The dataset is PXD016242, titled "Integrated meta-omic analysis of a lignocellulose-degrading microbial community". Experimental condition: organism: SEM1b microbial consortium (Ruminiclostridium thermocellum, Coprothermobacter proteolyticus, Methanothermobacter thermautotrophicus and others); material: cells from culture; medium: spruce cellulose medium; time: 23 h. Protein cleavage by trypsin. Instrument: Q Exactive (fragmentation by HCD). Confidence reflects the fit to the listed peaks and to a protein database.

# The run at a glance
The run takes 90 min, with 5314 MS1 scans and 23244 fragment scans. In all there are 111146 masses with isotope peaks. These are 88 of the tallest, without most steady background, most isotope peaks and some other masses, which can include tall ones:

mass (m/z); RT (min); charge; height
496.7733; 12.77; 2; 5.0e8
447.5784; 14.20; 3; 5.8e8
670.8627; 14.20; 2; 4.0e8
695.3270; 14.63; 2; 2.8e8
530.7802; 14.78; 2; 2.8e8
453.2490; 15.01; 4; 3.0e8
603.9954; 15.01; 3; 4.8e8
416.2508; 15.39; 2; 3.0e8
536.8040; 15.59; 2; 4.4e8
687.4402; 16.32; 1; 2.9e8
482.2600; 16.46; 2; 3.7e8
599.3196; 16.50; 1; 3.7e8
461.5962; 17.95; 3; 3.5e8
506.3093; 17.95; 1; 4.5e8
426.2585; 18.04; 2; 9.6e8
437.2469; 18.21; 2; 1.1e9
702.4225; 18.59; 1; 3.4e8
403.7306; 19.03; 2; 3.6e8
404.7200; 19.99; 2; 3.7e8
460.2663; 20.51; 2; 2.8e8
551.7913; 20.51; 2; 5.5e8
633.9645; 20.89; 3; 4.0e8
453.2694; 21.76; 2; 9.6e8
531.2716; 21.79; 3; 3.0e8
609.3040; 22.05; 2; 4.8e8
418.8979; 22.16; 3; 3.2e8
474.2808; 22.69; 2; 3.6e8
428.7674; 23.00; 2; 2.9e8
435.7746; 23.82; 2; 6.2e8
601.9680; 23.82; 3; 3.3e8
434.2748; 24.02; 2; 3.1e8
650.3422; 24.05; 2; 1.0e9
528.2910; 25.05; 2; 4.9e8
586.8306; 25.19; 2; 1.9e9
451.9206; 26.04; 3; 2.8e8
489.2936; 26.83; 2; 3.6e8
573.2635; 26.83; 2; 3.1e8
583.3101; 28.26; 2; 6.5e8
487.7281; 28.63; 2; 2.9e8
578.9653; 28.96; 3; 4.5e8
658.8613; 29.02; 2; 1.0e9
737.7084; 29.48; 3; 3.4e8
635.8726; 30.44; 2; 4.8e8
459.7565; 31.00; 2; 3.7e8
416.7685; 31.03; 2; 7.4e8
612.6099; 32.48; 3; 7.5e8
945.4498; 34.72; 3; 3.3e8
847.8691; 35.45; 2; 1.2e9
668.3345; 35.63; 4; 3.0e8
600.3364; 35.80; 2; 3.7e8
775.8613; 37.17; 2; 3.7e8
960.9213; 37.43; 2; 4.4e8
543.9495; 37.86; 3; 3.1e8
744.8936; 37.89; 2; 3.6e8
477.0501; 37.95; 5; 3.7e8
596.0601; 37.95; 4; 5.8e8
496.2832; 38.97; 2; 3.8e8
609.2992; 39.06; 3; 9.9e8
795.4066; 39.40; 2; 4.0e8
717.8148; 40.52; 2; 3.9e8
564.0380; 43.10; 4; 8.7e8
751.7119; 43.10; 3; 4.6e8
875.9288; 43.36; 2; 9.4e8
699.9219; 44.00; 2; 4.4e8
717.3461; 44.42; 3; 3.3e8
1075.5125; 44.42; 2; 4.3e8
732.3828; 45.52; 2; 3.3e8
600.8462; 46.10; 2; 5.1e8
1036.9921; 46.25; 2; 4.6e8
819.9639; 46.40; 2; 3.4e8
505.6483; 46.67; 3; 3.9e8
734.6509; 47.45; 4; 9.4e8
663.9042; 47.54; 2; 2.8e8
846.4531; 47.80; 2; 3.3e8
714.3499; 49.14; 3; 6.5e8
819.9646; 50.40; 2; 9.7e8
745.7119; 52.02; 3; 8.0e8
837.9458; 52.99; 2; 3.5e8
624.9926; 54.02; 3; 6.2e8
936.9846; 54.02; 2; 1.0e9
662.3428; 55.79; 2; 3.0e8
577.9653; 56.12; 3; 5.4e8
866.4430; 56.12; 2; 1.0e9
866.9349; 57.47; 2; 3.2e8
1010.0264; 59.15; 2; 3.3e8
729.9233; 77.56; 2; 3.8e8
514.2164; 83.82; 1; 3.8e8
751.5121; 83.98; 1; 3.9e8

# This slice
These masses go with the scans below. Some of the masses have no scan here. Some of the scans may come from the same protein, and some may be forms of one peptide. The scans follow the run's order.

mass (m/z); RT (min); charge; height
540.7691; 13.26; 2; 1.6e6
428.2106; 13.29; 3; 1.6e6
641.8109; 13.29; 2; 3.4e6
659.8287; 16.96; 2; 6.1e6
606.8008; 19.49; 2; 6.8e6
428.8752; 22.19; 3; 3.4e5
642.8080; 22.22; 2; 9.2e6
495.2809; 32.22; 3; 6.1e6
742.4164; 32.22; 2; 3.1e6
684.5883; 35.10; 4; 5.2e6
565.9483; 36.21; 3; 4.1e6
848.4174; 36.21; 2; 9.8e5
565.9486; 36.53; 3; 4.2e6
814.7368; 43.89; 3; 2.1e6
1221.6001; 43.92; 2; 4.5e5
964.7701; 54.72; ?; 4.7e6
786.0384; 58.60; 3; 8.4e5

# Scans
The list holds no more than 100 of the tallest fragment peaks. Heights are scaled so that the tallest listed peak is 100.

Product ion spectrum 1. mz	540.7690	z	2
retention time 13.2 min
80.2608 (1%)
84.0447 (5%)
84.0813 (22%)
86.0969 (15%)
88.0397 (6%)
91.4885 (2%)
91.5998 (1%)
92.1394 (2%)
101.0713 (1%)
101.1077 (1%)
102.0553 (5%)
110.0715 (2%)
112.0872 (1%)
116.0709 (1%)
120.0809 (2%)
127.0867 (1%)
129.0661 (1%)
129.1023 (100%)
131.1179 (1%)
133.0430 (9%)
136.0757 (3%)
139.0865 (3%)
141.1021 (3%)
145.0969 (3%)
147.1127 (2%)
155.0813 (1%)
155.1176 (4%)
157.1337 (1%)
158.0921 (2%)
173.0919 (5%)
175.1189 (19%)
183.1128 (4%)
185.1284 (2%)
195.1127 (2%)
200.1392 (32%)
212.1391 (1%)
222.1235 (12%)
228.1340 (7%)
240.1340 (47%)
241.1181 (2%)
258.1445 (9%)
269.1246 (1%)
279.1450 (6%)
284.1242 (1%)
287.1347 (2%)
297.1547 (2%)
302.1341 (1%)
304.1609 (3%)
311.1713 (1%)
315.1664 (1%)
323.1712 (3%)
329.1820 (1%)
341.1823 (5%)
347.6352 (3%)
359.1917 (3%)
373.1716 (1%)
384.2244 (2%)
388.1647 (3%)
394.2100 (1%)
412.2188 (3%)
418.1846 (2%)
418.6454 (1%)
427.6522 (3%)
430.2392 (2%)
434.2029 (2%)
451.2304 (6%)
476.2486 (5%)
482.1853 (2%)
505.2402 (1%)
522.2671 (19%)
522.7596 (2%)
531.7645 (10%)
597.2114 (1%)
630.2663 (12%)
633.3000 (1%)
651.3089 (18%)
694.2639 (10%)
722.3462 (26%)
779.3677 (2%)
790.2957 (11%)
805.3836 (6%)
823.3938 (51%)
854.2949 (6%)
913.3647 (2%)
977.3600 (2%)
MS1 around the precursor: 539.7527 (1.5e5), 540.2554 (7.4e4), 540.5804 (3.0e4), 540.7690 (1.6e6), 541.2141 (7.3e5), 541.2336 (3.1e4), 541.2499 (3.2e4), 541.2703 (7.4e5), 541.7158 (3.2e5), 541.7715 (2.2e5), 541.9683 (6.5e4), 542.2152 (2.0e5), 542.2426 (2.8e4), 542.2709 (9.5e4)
Annotation: 175.1189 [y1 +R], 304.1609 [y2 +E], 451.2304 [y3 +F], 522.2671 [y4 +A], 651.3089 [y5 +E], 722.3462 [y6 +A], 823.3938 [y7 +T], 476.2486 [y8^2 +K], 258.1445 [b2 +EK], 359.1917 [b3 +T], 158.0921 [y1-NH3], 287.1347 [y2-NH3], 434.2029 [y3-NH3], 505.2402 [y4-NH3], 633.3000 [y5-H2O], 805.3836 [y7-H2O], 240.1340 [b2-H2O], 241.1181 [b2-NH3], 341.1823 [b3-H2O], 412.2188 [b4-H2O], 102.0553 [a1], 531.7645 [precursor-H2O^2], 145.0969 [TA-CO internal], 155.0813 [TA-H2O internal], 173.0919 [TA internal], 284.1242 [TAE-H2O internal], 302.1341 [TAE internal], 373.1716 [TAEA internal], 84.0447 [immonium E-H2O], 84.0813 [immonium K-NH3], 101.1077 [immonium K], 112.0872 [immonium R-NH3], 120.0809 [immonium F]
Possible identities:
1) EKTAEAFER, 99%
Apparently also in the isolation window: NIC[+57.0215]PDC[+57.0215]M[+15.9949]R (2+, m/z 541.21): 228.1340 [b2], 388.1647 [b3], 482.1853 [y3], 597.2114 [y4], 694.2639 [y5], 854.2949 [y6]

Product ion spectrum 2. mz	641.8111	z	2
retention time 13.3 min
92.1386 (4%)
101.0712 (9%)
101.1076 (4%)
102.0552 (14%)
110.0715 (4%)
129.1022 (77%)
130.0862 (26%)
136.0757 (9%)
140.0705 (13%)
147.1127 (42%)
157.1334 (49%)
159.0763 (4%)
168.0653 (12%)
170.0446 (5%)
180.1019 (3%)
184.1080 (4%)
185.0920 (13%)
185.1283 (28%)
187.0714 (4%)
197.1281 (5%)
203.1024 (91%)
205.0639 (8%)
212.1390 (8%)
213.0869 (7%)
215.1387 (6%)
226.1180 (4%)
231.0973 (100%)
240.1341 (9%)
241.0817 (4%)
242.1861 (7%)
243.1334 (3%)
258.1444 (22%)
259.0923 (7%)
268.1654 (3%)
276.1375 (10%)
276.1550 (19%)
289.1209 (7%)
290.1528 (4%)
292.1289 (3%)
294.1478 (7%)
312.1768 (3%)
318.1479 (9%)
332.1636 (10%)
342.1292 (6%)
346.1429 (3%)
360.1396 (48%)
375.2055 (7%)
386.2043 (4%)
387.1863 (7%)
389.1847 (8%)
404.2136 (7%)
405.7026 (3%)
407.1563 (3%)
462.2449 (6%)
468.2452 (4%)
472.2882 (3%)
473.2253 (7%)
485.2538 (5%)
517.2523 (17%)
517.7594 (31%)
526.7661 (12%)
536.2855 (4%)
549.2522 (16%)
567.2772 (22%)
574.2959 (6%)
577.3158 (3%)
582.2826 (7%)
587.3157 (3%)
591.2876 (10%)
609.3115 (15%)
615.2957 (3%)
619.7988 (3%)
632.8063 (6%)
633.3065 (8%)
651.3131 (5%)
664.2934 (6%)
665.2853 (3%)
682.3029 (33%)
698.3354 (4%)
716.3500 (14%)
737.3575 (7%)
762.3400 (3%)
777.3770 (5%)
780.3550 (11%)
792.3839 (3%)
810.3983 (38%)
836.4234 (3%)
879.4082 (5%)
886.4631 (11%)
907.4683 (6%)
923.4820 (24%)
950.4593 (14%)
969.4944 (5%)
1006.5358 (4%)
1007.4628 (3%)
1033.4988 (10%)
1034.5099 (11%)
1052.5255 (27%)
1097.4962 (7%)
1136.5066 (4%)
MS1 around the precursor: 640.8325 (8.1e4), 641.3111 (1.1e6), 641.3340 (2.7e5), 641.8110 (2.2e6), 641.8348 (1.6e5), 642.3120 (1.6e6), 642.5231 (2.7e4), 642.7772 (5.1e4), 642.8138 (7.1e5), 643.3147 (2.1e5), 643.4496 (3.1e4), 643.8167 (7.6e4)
Annotation: 147.1127 [y1 +K], 276.1550 [y2 +E], 404.2136 [y3 +Q], 567.2772 [y4 +Y], 682.3029 [y5 +D], 810.3983 [y6 +K], 405.7026 [y6^2], 923.4820 [y7 +L], 462.2449 [y7^2], 1052.5255 [y8 +E], 526.7661 [y8^2], 591.2876 [y9^2 +E], 231.0973 [b2 +TE], 360.1396 [b3 +E], 473.2253 [b4 +L], 716.3500 [b6 +KD], 879.4082 [b7 +Y], 1007.4628 [b8 +Q], 1136.5066 [b9 +E], 129.1022 [y1-H2O], 130.0862 [y1-NH3], 258.1444 [y2-H2O], 386.2043 [y3-H2O], 387.1863 [y3-NH3], 664.2934 [y5-H2O], 792.3839 [y6-H2O], 1034.5099 [y8-H2O], 517.7594 [y8-H2O^2], 582.2826 [y9-H2O^2], 213.0869 [b2-H2O], 342.1292 [b3-H2O], 698.3354 [b6-H2O], 203.1024 [a2], 632.8063 [precursor-H2O^2], 215.1387 [EL-CO internal], 241.0817 [EE-H2O internal], 242.1861 [LK internal], 243.1334 [EL internal], 259.0923 [EE internal], 292.1289 [YQ internal], 407.1563 [DYQ internal], 101.0712 [immonium Q], 101.1076 [immonium K], 102.0552 [immonium E], 136.0757 [immonium Y], 633.3065 [precursor-H2O^2 isotope]
Possible identities:
1) TEELKDYQEK, 99%

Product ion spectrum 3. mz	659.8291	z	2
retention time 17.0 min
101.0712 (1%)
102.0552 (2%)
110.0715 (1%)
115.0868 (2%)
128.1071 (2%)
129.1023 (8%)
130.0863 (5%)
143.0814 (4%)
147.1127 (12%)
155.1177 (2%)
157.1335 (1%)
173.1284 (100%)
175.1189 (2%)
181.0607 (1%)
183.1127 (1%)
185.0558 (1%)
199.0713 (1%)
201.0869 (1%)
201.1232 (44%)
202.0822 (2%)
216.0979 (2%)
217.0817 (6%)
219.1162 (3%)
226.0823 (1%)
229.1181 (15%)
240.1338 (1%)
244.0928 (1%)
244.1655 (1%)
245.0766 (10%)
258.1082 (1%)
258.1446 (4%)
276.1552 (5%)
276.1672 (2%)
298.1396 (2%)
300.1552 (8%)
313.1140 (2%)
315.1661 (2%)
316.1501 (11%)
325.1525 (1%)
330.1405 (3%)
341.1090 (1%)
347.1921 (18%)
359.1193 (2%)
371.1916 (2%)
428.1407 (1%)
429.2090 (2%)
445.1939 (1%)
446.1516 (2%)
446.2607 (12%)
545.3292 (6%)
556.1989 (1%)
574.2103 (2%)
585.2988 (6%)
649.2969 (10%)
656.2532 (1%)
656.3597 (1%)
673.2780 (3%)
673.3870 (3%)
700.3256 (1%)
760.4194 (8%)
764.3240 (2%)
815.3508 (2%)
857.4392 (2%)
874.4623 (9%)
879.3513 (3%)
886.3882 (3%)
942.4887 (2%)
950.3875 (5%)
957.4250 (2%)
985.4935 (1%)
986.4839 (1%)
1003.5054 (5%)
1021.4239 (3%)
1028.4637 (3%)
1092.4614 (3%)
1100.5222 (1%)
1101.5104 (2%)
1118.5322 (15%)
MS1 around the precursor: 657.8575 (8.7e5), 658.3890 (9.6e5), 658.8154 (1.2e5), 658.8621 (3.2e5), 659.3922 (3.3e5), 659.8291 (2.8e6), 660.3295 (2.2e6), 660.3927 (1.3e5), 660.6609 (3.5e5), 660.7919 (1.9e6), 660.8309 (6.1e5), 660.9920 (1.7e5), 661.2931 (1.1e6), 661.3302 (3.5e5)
Annotation: 147.1127 [y1 +K], 276.1552 [y2 +E], 347.1921 [y3 +A], 446.2607 [y4 +V], 545.3292 [y5 +V], 673.3870 [y6 +Q], 760.4194 [y7 +S], 874.4623 [y8 +N], 1003.5054 [y9 +E], 1118.5322 [y10 +D], 201.1232 [b2 +SL], 316.1501 [b3 +D], 445.1939 [b4 +E], 129.1023 [y1-H2O], 130.0863 [y1-NH3], 258.1446 [y2-H2O], 656.3597 [y6-NH3], 857.4392 [y8-NH3], 985.4935 [y9-H2O], 986.4839 [y9-NH3], 1100.5222 [y10-H2O], 1101.5104 [y10-NH3], 183.1127 [b2-H2O], 298.1396 [b3-H2O], 173.1284 [a2], 201.0869 [AE internal], 202.0822 [NS internal], 216.0979 [SQ internal], 217.0817 [DE-CO internal], 226.0823 [EN-H2O internal], 229.1181 [LD internal], 244.0928 [EN internal], 245.0766 [DE internal], 300.1552 [VAE internal], 315.1661 [SQV internal], 330.1405 [NSQ internal], 341.1090 [DEN-H2O internal], 359.1193 [DEN internal], 429.2090 [NSQV internal], 446.1516 [DENS internal], 101.0712 [immonium Q], 102.0552 [immonium E]
Possible identities:
1) SLDENSQVVAEK, 99%

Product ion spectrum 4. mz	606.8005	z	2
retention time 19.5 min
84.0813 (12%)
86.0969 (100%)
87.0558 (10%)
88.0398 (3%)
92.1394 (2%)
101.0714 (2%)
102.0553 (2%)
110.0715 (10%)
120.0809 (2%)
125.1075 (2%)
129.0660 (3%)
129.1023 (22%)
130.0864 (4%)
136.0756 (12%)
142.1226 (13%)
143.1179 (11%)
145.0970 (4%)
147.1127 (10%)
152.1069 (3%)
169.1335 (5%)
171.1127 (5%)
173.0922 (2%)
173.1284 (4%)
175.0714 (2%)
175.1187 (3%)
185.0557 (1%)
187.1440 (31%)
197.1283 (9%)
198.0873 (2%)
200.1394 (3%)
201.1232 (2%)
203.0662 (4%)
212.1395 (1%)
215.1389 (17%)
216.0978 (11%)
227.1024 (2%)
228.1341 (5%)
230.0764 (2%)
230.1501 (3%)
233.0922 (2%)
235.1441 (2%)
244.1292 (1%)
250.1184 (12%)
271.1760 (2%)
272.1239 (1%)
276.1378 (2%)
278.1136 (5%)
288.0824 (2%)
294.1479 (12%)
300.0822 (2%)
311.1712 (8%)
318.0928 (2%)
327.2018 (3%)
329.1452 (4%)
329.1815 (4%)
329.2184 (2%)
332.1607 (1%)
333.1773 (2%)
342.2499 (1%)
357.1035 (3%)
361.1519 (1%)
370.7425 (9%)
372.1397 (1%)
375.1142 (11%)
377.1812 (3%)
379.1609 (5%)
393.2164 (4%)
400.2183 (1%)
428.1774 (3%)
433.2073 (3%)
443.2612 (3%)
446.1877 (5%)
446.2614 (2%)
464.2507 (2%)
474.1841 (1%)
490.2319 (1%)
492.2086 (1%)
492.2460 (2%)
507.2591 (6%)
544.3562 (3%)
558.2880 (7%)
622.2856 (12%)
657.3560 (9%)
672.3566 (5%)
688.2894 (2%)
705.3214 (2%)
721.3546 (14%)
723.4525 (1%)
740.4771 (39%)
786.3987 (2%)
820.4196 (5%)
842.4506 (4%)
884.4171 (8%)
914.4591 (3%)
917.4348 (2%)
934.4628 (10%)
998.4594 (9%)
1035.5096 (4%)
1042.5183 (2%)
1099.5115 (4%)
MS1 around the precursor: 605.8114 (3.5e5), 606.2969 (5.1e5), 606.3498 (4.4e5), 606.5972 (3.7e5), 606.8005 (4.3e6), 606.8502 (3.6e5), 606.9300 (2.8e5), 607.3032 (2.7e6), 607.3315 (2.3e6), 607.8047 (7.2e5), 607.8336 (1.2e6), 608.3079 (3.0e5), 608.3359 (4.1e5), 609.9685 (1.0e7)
Annotation: 147.1127 [y1 +K], 294.1479 [y2 +M[+15.9949]], 393.2164 [y3 +V], 507.2591 [y4 +N], 622.2856 [y5 +D], 721.3546 [y6 +V], 884.4171 [y7 +Y], 998.4594 [y8 +N], 1099.5115 [y9 +T], 215.1389 [b2 +IT], 329.1815 [b3 +N], 492.2460 [b4 +Y], 129.1023 [y1-H2O], 130.0864 [y1-NH3], 230.1501 [y2-CH4SO], 276.1378 [y2-H2O], 329.2184 [y3-CH4SO], 443.2612 [y4-CH4SO], 490.2319 [y4-NH3], 558.2880 [y5-CH4SO], 657.3560 [y6-CH4SO], 820.4196 [y7-CH4SO], 934.4628 [y8-CH4SO], 1035.5096 [y9-CH4SO], 197.1283 [b2-H2O], 311.1712 [b3-H2O], 187.1440 [a2], 464.2507 [a4], 198.0873 [TN-H2O internal], 216.0978 [TN internal], 230.0764 [DN internal], 250.1184 [NY-CO internal], 278.1136 [NY internal], 329.1452 [VDN internal], 361.1519 [NVM[+15.9949] internal], 377.1812 [NYV internal], 379.1609 [TNY internal], 492.2086 [NYVD internal], 84.0813 [immonium K-NH3], 86.0969 [immonium L/I], 87.0558 [immonium N], 88.0398 [immonium D], 136.0756 [immonium Y]
Possible identities:
1) ITNYVDNVM[+15.9949]K, 99%

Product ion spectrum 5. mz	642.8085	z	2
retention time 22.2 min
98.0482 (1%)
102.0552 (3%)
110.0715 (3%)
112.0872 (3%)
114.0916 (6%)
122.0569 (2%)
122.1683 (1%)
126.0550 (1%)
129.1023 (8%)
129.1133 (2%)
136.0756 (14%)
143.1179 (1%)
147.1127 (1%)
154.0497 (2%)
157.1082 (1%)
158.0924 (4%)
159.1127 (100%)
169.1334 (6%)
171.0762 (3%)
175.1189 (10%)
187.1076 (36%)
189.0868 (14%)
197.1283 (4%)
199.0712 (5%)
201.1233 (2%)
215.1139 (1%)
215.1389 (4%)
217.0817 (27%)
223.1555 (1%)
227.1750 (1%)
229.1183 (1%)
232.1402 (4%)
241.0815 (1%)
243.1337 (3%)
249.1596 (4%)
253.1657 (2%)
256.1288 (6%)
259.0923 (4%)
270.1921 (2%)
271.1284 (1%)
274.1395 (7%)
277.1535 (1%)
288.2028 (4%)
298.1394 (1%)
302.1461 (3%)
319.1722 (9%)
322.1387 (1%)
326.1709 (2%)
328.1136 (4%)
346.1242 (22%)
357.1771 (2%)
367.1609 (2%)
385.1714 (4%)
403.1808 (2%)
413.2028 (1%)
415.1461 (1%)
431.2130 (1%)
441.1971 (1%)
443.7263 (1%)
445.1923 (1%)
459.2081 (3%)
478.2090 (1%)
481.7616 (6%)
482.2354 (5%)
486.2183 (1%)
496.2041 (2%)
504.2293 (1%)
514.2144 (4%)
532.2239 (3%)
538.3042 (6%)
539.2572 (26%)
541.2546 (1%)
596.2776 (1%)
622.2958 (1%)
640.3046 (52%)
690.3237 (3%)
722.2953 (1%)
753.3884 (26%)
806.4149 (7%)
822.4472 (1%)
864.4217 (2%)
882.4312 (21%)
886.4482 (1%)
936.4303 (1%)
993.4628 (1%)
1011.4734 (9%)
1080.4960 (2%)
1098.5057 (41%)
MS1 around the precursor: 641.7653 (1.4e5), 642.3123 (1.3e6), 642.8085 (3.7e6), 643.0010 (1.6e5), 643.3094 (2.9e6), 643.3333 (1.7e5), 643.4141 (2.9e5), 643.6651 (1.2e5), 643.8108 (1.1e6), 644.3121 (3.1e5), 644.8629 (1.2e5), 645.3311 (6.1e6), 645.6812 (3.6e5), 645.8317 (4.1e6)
Annotation: 175.1189 [y1 +R], 232.1402 [y2 +G], 319.1722 [y3 +S], 482.2354 [y4 +Y], 539.2572 [y5 +G], 640.3046 [y6 +T], 753.3884 [y7 +I], 882.4312 [y8 +E], 1011.4734 [y9 +E], 1098.5057 [y10 +S], 187.1076 [b2 +SV], 274.1395 [b3 +S], 403.1808 [b4 +E], 532.2239 [b5 +E], 157.1082 [y1-H2O], 158.0924 [y1-NH3], 215.1139 [y2-NH3], 302.1461 [y3-NH3], 622.2958 [y6-H2O], 864.4217 [y8-H2O], 993.4628 [y9-H2O], 1080.4960 [y10-H2O], 256.1288 [b3-H2O], 385.1714 [b4-H2O], 514.2144 [b5-H2O], 159.1127 [a2], 504.2293 [a5], 189.0868 [SE-CO internal], 197.1283 [IT-H2O internal], 199.0712 [SE-H2O internal], 215.1389 [IT internal], 217.0817 [SE internal], 241.0815 [EE-H2O internal], 243.1337 [EI internal], 259.0923 [EE internal], 322.1387 [TGY internal], 328.1136 [SEE-H2O internal], 346.1242 [SEE internal], 445.1923 [VSEE internal], 459.2081 [SEEI internal], 102.0552 [immonium E], 112.0872 [immonium R-NH3], 129.1133 [immonium R], 136.0756 [immonium Y]
Possible identities:
1) SVSEEITGYSGR, 99%

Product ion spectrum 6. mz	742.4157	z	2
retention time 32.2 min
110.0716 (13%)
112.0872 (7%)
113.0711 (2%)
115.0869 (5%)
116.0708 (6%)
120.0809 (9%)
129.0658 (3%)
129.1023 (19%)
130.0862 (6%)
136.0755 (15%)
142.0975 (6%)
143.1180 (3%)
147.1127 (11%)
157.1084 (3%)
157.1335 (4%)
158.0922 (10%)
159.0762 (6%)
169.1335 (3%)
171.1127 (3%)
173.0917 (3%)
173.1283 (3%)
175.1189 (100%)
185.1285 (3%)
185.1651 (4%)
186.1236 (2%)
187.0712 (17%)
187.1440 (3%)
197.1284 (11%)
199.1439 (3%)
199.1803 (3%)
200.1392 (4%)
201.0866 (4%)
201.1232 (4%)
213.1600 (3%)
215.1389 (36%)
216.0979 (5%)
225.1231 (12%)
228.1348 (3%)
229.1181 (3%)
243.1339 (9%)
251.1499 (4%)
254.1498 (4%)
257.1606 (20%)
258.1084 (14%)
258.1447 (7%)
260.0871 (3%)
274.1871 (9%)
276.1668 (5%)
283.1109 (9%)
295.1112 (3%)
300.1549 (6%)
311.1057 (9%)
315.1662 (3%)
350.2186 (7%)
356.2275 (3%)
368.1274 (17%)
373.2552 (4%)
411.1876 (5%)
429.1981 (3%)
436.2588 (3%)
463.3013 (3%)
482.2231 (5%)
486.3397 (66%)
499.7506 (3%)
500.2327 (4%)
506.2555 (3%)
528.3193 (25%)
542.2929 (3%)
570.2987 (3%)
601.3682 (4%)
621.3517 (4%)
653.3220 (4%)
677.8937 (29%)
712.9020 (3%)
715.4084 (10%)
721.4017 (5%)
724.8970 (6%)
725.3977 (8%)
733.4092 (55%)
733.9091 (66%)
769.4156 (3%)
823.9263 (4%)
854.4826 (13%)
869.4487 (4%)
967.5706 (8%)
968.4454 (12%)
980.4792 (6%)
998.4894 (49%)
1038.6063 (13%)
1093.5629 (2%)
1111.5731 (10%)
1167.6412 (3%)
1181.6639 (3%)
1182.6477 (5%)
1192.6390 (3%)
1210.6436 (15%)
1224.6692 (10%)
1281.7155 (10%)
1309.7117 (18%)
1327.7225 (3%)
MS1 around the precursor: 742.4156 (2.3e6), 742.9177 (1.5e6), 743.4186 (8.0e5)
Annotation: 175.1189 [y1 +R], 274.1871 [y2 +V], 373.2552 [y3 +V], 486.3397 [y4 +L], 601.3682 [y5 +D], 715.4084 [y6 +N], 436.2588 [y7^2 +R], 528.3193 [y9^2 +AI], 621.3517 [y11^2 +GE], 677.8937 [y12^2 +L], 243.1339 [b2 +EL], 300.1549 [b3 +G], 429.1981 [b4 +E], 500.2327 [b5 +A], 769.4156 [b7 +IR], 998.4894 [b9 +ND], 499.7506 [b9^2], 1111.5731 [b10 +L], 1210.6436 [b11 +V], 1309.7117 [b12 +V], 157.1084 [y1-H2O], 158.0922 [y1-NH3], 257.1606 [y2-NH3], 356.2275 [y3-NH3], 854.4826 [y7-NH3], 967.5706 [y8-NH3], 1038.6063 [y9-NH3], 1167.6412 [y10-NH3], 1224.6692 [y11-NH3], 225.1231 [b2-H2O], 411.1876 [b4-H2O], 482.2231 [b5-H2O], 980.4792 [b9-H2O], 1093.5629 [b10-H2O], 1192.6390 [b11-H2O], 215.1389 [a2], 1182.6477 [a11], 1281.7155 [a12], 733.4092 [precursor-H2O^2], 143.1180 [LG-CO internal], 157.1335 [AI-CO internal], 159.0762 [GE-CO internal], 171.1127 [LG internal], 173.0917 [EA-CO internal], 185.1285 [AI internal], 185.1651 [LV-CO internal], 187.0712 [GE internal], 199.1439 [VV internal], 201.0866 [EA internal], 201.1232 [DL-CO internal], 213.1600 [LV internal], 229.1181 [DL internal], 258.1084 [GEA internal], 112.0872 [immonium R-NH3], 733.9091 [precursor-H2O^2 isotope]
Possible identities:
1) ELGEAIRNDLVVR, 99%

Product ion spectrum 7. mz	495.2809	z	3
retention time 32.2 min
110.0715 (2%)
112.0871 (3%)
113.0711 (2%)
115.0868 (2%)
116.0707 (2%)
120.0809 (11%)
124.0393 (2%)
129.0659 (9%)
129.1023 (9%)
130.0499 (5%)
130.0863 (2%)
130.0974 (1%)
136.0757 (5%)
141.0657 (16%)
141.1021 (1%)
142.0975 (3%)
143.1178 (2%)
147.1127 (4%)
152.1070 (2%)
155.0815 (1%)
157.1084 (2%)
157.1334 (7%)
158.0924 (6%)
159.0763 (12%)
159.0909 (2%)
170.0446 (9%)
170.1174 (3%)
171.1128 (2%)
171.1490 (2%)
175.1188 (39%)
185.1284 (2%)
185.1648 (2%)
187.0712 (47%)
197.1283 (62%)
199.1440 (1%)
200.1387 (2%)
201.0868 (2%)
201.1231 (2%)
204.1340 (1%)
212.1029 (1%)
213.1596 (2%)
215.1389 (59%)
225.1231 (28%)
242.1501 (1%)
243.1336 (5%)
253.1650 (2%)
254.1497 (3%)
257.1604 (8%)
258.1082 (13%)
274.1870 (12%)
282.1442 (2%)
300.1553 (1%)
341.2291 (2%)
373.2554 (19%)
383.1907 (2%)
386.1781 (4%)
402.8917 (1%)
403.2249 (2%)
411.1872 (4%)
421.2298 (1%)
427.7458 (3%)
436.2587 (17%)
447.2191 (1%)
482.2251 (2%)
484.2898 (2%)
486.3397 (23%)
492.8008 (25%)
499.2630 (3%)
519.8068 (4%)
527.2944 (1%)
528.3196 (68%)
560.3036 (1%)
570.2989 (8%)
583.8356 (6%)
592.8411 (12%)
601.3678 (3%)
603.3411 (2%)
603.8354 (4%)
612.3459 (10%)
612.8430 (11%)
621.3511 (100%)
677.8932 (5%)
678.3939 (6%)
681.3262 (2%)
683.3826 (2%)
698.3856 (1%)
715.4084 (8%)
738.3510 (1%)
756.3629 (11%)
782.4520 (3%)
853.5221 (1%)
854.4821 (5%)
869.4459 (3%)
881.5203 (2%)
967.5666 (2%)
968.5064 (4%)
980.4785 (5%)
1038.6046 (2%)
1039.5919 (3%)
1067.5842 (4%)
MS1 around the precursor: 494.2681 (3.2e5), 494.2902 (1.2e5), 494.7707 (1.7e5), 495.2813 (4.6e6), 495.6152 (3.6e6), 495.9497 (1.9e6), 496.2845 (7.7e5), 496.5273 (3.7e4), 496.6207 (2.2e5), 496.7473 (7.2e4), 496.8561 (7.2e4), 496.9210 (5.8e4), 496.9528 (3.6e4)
The same neutral mass as scan 6, in a different charge state and at about the same time. Recurring here: scan 6's y3, y4, y5, y6, y7^2, y9^2, y11^2 and y12^2.
Annotation: 175.1188 [y1 +R], 274.1870 [y2 +V], 373.2554 [y3 +V], 486.3397 [y4 +L], 601.3678 [y5 +D], 715.4084 [y6 +N], 436.2587 [y7^2 +R], 492.8008 [y8^2 +I], 528.3196 [y9^2 +A], 592.8411 [y10^2 +E], 621.3511 [y11^2 +G], 677.8932 [y12^2 +L], 243.1336 [b2 +EL], 300.1553 [b3 +G], 157.1084 [y1-H2O], 158.0924 [y1-NH3], 257.1604 [y2-NH3], 698.3856 [y6-NH3], 854.4821 [y7-NH3], 427.7458 [y7-NH3^2], 967.5666 [y8-NH3], 484.2898 [y8-NH3^2], 1038.6046 [y9-NH3], 519.8068 [y9-NH3^2], 583.8356 [y10-H2O^2], 612.3459 [y11-H2O^2], 612.8430 [y11-NH3^2], 225.1231 [b2-H2O], 282.1442 [b3-H2O], 411.1872 [b4-H2O], 482.2251 [b5-H2O], 980.4785 [b9-H2O], 215.1389 [a2], 143.1178 [LG-CO internal], 157.1334 [AI-CO internal], 159.0763 [GE-CO internal], 171.1128 [LG internal], 171.1490 [VV-CO internal], 185.1284 [AI internal], 185.1648 [LV-CO internal], 187.0712 [GE internal], 199.1440 [VV internal], 201.0868 [EA internal], 213.1596 [LV internal], 258.1082 [GEA internal], 341.2291 [AIR internal], 386.1781 [RND internal], 499.2630 [IRND internal], 112.0871 [immonium R-NH3], 678.3939 [y12^2 isotope]
Possible identities:
1) ELGEAIRNDLVVR, 99%

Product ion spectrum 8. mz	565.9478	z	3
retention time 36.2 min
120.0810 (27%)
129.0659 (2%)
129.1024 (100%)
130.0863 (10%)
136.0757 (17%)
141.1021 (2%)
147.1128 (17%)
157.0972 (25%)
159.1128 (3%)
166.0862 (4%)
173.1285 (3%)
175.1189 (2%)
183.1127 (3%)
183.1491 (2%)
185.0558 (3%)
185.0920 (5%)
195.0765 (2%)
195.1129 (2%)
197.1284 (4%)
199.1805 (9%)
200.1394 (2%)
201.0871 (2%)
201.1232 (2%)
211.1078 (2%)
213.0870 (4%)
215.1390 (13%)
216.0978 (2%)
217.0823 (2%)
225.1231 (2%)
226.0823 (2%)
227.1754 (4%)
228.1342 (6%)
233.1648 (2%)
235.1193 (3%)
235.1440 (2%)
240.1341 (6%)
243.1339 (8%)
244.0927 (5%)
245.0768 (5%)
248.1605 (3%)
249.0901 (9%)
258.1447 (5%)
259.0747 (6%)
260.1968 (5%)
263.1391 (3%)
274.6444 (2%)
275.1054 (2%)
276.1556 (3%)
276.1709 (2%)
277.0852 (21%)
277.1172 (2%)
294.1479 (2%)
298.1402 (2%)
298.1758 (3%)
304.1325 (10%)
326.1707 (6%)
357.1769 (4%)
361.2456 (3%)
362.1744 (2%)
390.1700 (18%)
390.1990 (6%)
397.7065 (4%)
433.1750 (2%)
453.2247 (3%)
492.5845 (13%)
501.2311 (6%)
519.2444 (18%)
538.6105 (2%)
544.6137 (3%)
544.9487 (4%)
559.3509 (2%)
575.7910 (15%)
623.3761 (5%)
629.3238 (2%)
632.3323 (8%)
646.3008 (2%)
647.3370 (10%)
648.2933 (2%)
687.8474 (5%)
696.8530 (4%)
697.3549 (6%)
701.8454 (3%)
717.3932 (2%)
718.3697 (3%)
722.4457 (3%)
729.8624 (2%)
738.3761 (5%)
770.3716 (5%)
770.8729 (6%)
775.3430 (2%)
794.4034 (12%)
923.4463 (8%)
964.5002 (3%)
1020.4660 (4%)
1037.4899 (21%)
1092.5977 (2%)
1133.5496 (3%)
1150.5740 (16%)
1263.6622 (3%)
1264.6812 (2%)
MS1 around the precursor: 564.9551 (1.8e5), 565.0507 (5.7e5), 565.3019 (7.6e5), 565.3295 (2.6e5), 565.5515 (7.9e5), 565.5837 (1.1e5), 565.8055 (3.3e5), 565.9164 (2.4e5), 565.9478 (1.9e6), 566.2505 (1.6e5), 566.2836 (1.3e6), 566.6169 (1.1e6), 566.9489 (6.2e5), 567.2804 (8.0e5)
Annotation: 147.1128 [y1 +K], 276.1556 [y2 +E], 390.1990 [y3 +N], 519.2444 [y4 +E], 647.3370 [y5 +K], 794.4034 [y6 +F], 397.7065 [y6^2], 923.4463 [y7 +E], 1037.4899 [y8 +N], 1150.5740 [y9 +I], 575.7910 [y9^2], 1263.6622 [y10 +I], 632.3323 [y10^2], 696.8530 [y11^2 +E], 770.3716 [y12^2 +M[+15.9949]], 157.0972 [b2 +GV], 304.1325 [b3 +M[+15.9949]], 433.1750 [b4 +E], 130.0863 [y1-NH3], 258.1447 [y2-H2O], 501.2311 [y4-H2O], 629.3238 [y5-H2O], 453.2247 [y7-H2O^2], 1020.4660 [y8-NH3], 1133.5496 [y9-NH3], 687.8474 [y11-H2O^2], 738.3761 [y12-CH4SO^2], 240.1341 [b3-CH4SO], 129.1024 [a2], 544.6137 [precursor-CH4SO^3], 199.1805 [II-CO internal], 200.1394 [IN-CO internal], 215.1390 [EI-CO internal], 216.0978 [NE-CO internal], 225.1231 [EI-H2O internal], 226.0823 [NE-H2O internal], 227.1754 [II internal], 228.1342 [IN internal], 243.1339 [EI internal], 244.0927 [NE internal], 249.0901 [M[+15.9949]E-CO internal], 259.0747 [M[+15.9949]E-H2O internal], 276.1709 [FK internal], 277.0852 [M[+15.9949]E internal], 277.1172 [EF internal], 357.1769 [INE internal], 390.1700 [M[+15.9949]EI internal], 120.0810 [immonium F], 544.9487 [precursor-CH4SO^3 isotope], 697.3549 [y11^2 isotope], 770.8729 [y12^2 isotope]
Possible identities:
1) GVM[+15.9949]EIINEFKENEK, 99%

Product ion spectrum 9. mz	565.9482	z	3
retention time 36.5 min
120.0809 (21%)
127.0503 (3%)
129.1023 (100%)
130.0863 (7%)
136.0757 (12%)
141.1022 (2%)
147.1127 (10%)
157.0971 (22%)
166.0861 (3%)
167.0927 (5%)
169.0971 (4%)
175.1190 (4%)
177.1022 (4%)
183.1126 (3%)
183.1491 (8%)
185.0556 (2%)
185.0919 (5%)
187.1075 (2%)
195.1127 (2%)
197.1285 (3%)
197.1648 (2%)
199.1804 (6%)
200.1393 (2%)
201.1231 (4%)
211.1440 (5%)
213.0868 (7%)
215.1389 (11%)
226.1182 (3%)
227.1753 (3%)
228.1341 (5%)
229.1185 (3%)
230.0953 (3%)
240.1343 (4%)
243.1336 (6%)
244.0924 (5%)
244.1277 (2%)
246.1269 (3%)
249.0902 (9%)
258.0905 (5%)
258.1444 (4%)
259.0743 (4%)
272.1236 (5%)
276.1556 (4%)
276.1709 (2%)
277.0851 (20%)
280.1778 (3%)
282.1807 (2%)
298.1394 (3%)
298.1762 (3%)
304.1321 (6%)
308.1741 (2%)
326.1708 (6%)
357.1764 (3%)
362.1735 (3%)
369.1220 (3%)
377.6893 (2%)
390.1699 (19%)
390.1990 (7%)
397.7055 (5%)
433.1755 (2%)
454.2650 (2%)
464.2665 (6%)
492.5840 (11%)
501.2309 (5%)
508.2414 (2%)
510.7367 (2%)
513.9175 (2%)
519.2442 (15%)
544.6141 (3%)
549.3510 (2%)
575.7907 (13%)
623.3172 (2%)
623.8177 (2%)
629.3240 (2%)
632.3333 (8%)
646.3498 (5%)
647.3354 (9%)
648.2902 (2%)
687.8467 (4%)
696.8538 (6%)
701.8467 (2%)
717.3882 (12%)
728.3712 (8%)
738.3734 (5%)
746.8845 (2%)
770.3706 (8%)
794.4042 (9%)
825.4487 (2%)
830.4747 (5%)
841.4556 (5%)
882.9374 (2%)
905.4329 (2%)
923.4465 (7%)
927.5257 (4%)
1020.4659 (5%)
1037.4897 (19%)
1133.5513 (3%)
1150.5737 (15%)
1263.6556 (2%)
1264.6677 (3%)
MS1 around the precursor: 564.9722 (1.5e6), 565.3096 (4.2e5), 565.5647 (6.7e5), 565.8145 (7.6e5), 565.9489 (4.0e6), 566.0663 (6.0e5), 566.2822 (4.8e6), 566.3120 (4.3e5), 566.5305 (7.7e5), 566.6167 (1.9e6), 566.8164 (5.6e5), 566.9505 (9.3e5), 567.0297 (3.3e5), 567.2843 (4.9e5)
Same precursor as scan 8 and at about the same time. Shared peaks include that scan's y7, y8, y9, y9^2, y10, y10^2, y11^2 and y12^2.
Annotation: 147.1127 [y1 +K], 276.1556 [y2 +E], 390.1990 [y3 +N], 519.2442 [y4 +E], 647.3354 [y5 +K], 794.4042 [y6 +F], 397.7055 [y6^2], 923.4465 [y7 +E], 1037.4897 [y8 +N], 1150.5737 [y9 +I], 575.7907 [y9^2], 1263.6556 [y10 +I], 632.3333 [y10^2], 696.8538 [y11^2 +E], 770.3706 [y12^2 +M[+15.9949]], 513.9175 [y12^3], 157.0971 [b2 +GV], 304.1321 [b3 +M[+15.9949]], 433.1755 [b4 +E], 130.0863 [y1-NH3], 258.1444 [y2-H2O], 501.2309 [y4-H2O], 629.3240 [y5-H2O], 905.4329 [y7-H2O], 1020.4659 [y8-NH3], 510.7367 [y8-NH3^2], 1133.5513 [y9-NH3], 623.8177 [y10-NH3^2], 687.8467 [y11-H2O^2], 738.3734 [y12-CH4SO^2], 240.1343 [b3-CH4SO], 129.1023 [a2], 544.6141 [precursor-CH4SO^3], 199.1804 [II-CO internal], 200.1393 [IN-CO internal], 215.1389 [EI-CO internal], 227.1753 [II internal], 228.1341 [IN internal], 243.1336 [EI internal], 244.0924 [NE internal], 249.0902 [M[+15.9949]E-CO internal], 259.0743 [M[+15.9949]E-H2O internal], 276.1709 [FK internal], 277.0851 [M[+15.9949]E internal], 357.1764 [INE internal], 390.1699 [M[+15.9949]EI internal], 120.0809 [immonium F], 1264.6677 [y10 isotope]
Possible identities:
1) GVM[+15.9949]EIINEFKENEK, 99%

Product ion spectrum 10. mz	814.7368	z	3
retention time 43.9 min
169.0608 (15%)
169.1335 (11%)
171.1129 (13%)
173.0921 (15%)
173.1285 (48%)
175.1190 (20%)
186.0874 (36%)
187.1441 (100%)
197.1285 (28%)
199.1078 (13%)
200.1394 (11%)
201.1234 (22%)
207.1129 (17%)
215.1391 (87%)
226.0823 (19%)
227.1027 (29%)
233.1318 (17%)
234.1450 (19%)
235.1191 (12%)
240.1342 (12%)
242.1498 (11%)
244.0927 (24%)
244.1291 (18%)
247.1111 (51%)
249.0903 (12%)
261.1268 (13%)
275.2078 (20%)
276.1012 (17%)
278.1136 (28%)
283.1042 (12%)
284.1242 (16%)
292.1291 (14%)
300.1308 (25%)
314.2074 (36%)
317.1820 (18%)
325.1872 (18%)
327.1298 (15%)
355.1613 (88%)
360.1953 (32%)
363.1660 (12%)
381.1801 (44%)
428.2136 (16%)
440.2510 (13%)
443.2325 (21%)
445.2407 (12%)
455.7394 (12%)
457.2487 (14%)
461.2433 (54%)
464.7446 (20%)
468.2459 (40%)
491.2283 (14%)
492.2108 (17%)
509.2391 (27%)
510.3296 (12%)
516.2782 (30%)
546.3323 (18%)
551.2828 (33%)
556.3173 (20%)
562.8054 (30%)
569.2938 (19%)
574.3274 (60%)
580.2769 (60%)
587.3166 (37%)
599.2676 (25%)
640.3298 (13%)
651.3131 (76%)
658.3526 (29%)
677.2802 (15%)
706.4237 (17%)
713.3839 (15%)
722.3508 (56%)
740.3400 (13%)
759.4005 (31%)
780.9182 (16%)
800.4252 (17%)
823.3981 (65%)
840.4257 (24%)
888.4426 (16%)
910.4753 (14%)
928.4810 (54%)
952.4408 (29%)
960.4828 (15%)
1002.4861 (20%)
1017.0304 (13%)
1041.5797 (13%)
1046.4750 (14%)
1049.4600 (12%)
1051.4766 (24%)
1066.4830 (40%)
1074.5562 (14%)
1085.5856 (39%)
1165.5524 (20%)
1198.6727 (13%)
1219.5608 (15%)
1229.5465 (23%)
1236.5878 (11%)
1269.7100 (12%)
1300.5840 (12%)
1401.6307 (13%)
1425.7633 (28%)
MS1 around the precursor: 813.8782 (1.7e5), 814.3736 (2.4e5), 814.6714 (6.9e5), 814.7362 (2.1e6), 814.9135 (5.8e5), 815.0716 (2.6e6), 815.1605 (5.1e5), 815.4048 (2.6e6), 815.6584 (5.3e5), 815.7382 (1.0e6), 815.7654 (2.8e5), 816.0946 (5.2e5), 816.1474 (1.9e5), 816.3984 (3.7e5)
Annotation: 234.1450 [y2 +SK], 381.1801 [y3 +M[+15.9949]], 509.2391 [y4 +Q], 580.2769 [y5 +A], 651.3131 [y6 +A], 722.3508 [y7 +A], 823.3981 [y8 +T], 952.4408 [y9 +E], 1066.4830 [y10 +N], 1229.5465 [y11 +Y], 1300.5840 [y12 +A], 1401.6307 [y13 +T], 215.1391 [b2 +TI], 314.2074 [b3 +V], 461.2433 [b4 +M[+15.9949]], 574.3274 [b5 +L], 800.4252 [b7 +PE], 928.4810 [b8 +Q], 317.1820 [y3-CH4SO], 363.1660 [y3-H2O], 445.2407 [y4-CH4SO], 491.2283 [y4-H2O], 492.2108 [y4-NH3], 516.2782 [y5-CH4SO], 587.3166 [y6-CH4SO], 658.3526 [y7-CH4SO], 759.4005 [y8-CH4SO], 888.4426 [y9-CH4SO], 1002.4861 [y10-CH4SO], 1049.4600 [y10-NH3], 1165.5524 [y11-CH4SO], 1236.5878 [y12-CH4SO], 197.1285 [b2-H2O], 443.2325 [b4-H2O], 510.3296 [b5-CH4SO], 556.3173 [b5-H2O], 910.4753 [b8-H2O], 187.1441 [a2], 546.3323 [a5], 173.0921 [TA internal], 199.1078 [PE-CO internal], 226.0823 [NE-H2O internal], 227.1027 [PE internal], 233.1318 [M[+15.9949]L-CO internal], 242.1498 [QI internal], 244.0927 [NE internal], 244.1291 [TAA internal], 247.1111 [VM[+15.9949] internal], 261.1268 [M[+15.9949]L internal], 276.1012 [QM[+15.9949] internal], 278.1136 [YN internal], 355.1613 [PEQ internal], 360.1953 [IVM[+15.9949] internal], 457.2487 [VM[+15.9949]LP internal], 468.2459 [LPEQ internal], 569.2938 [PEQIT internal], 640.3298 [PEQITA internal]
Possible identities:
1) TIVM[+15.9949]LPEQITAYNETAAAQM[+15.9949]SK, 99%

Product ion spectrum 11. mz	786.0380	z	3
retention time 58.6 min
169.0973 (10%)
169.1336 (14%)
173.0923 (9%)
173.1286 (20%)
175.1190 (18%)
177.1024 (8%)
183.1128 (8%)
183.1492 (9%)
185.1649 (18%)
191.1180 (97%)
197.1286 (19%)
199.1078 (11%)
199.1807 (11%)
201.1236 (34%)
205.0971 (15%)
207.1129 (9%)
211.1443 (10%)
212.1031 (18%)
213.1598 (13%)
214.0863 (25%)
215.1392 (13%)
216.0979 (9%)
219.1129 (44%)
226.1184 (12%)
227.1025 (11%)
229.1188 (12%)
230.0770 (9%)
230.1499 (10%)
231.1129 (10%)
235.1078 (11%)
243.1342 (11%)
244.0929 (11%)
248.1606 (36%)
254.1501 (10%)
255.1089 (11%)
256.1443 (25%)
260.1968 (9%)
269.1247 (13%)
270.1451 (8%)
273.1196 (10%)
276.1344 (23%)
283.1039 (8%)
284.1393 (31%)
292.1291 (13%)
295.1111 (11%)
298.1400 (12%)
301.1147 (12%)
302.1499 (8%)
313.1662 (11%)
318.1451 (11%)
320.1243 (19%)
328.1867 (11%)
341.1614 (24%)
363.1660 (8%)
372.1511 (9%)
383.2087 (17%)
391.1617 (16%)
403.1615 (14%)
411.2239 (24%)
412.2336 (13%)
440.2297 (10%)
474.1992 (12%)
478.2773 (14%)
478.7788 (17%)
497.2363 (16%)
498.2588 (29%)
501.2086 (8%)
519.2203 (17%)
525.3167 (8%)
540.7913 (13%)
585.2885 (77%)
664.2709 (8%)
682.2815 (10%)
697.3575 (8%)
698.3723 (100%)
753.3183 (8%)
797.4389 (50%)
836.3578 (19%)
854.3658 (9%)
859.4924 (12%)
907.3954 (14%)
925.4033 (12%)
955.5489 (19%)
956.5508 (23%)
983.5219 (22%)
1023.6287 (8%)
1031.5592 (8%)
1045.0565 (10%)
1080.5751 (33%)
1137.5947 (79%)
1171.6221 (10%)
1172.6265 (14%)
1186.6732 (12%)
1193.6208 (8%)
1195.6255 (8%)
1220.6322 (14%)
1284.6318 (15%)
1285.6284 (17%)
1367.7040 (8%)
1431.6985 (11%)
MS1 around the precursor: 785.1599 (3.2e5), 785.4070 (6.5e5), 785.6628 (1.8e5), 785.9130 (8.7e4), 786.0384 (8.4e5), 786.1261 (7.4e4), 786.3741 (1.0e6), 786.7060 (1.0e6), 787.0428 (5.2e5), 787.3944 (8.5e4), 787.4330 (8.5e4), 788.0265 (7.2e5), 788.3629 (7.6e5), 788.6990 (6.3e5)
Annotation: no assignments
Possible identities: unknown

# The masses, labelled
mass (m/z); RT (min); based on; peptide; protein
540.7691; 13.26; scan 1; EKTAEAFER; MotA/TolQ/ExbB proton channel domain-containing protein (A3DC79)
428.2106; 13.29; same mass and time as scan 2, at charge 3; TEELKDYQEK; MotA/TolQ/ExbB proton channel domain-containing protein (A3DC79)
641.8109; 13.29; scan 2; TEELKDYQEK; MotA/TolQ/ExbB proton channel domain-containing protein (A3DC79)
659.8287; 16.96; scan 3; SLDENSQVVAEK; MotA/TolQ/ExbB proton channel domain-containing protein (A3DC79)
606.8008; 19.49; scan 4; ITNYVDNVM[+15.9949]K; MotA/TolQ/ExbB proton channel domain-containing protein (A3DC79)
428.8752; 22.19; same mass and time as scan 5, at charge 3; SVSEEITGYSGR; MotA/TolQ/ExbB proton channel domain-containing protein (A3DC79)
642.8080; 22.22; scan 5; SVSEEITGYSGR; MotA/TolQ/ExbB proton channel domain-containing protein (A3DC79)
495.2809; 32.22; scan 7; ELGEAIRNDLVVR; MotA/TolQ/ExbB proton channel domain-containing protein (A3DC79)
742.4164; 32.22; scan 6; ELGEAIRNDLVVR; MotA/TolQ/ExbB proton channel domain-containing protein (A3DC79)
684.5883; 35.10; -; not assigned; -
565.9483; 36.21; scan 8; GVM[+15.9949]EIINEFKENEK; MotA/TolQ/ExbB proton channel domain-containing protein (A3DC79)
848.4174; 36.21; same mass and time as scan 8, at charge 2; GVM[+15.9949]EIINEFKENEK; MotA/TolQ/ExbB proton channel domain-containing protein (A3DC79)
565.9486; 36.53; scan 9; GVM[+15.9949]EIINEFKENEK; MotA/TolQ/ExbB proton channel domain-containing protein (A3DC79)
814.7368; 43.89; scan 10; TIVM[+15.9949]LPEQITAYNETAAAQM[+15.9949]SK; MotA/TolQ/ExbB proton channel domain-containing protein (A3DC79)
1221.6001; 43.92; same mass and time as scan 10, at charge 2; TIVM[+15.9949]LPEQITAYNETAAAQM[+15.9949]SK; MotA/TolQ/ExbB proton channel domain-containing protein (A3DC79)
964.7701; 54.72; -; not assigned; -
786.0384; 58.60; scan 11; not assigned; -

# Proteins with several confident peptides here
- Scans 1, 2, 3, 4, 5, 6, 7, 8, 9 and 10: 8 peptides of MotA/TolQ/ExbB proton channel domain-containing protein (Cthe_0320, A3DC79, Acetivibrio thermocellus). These scans cover residues 334-345, 366-388, 405-449 and 454-475 of its 488 residues.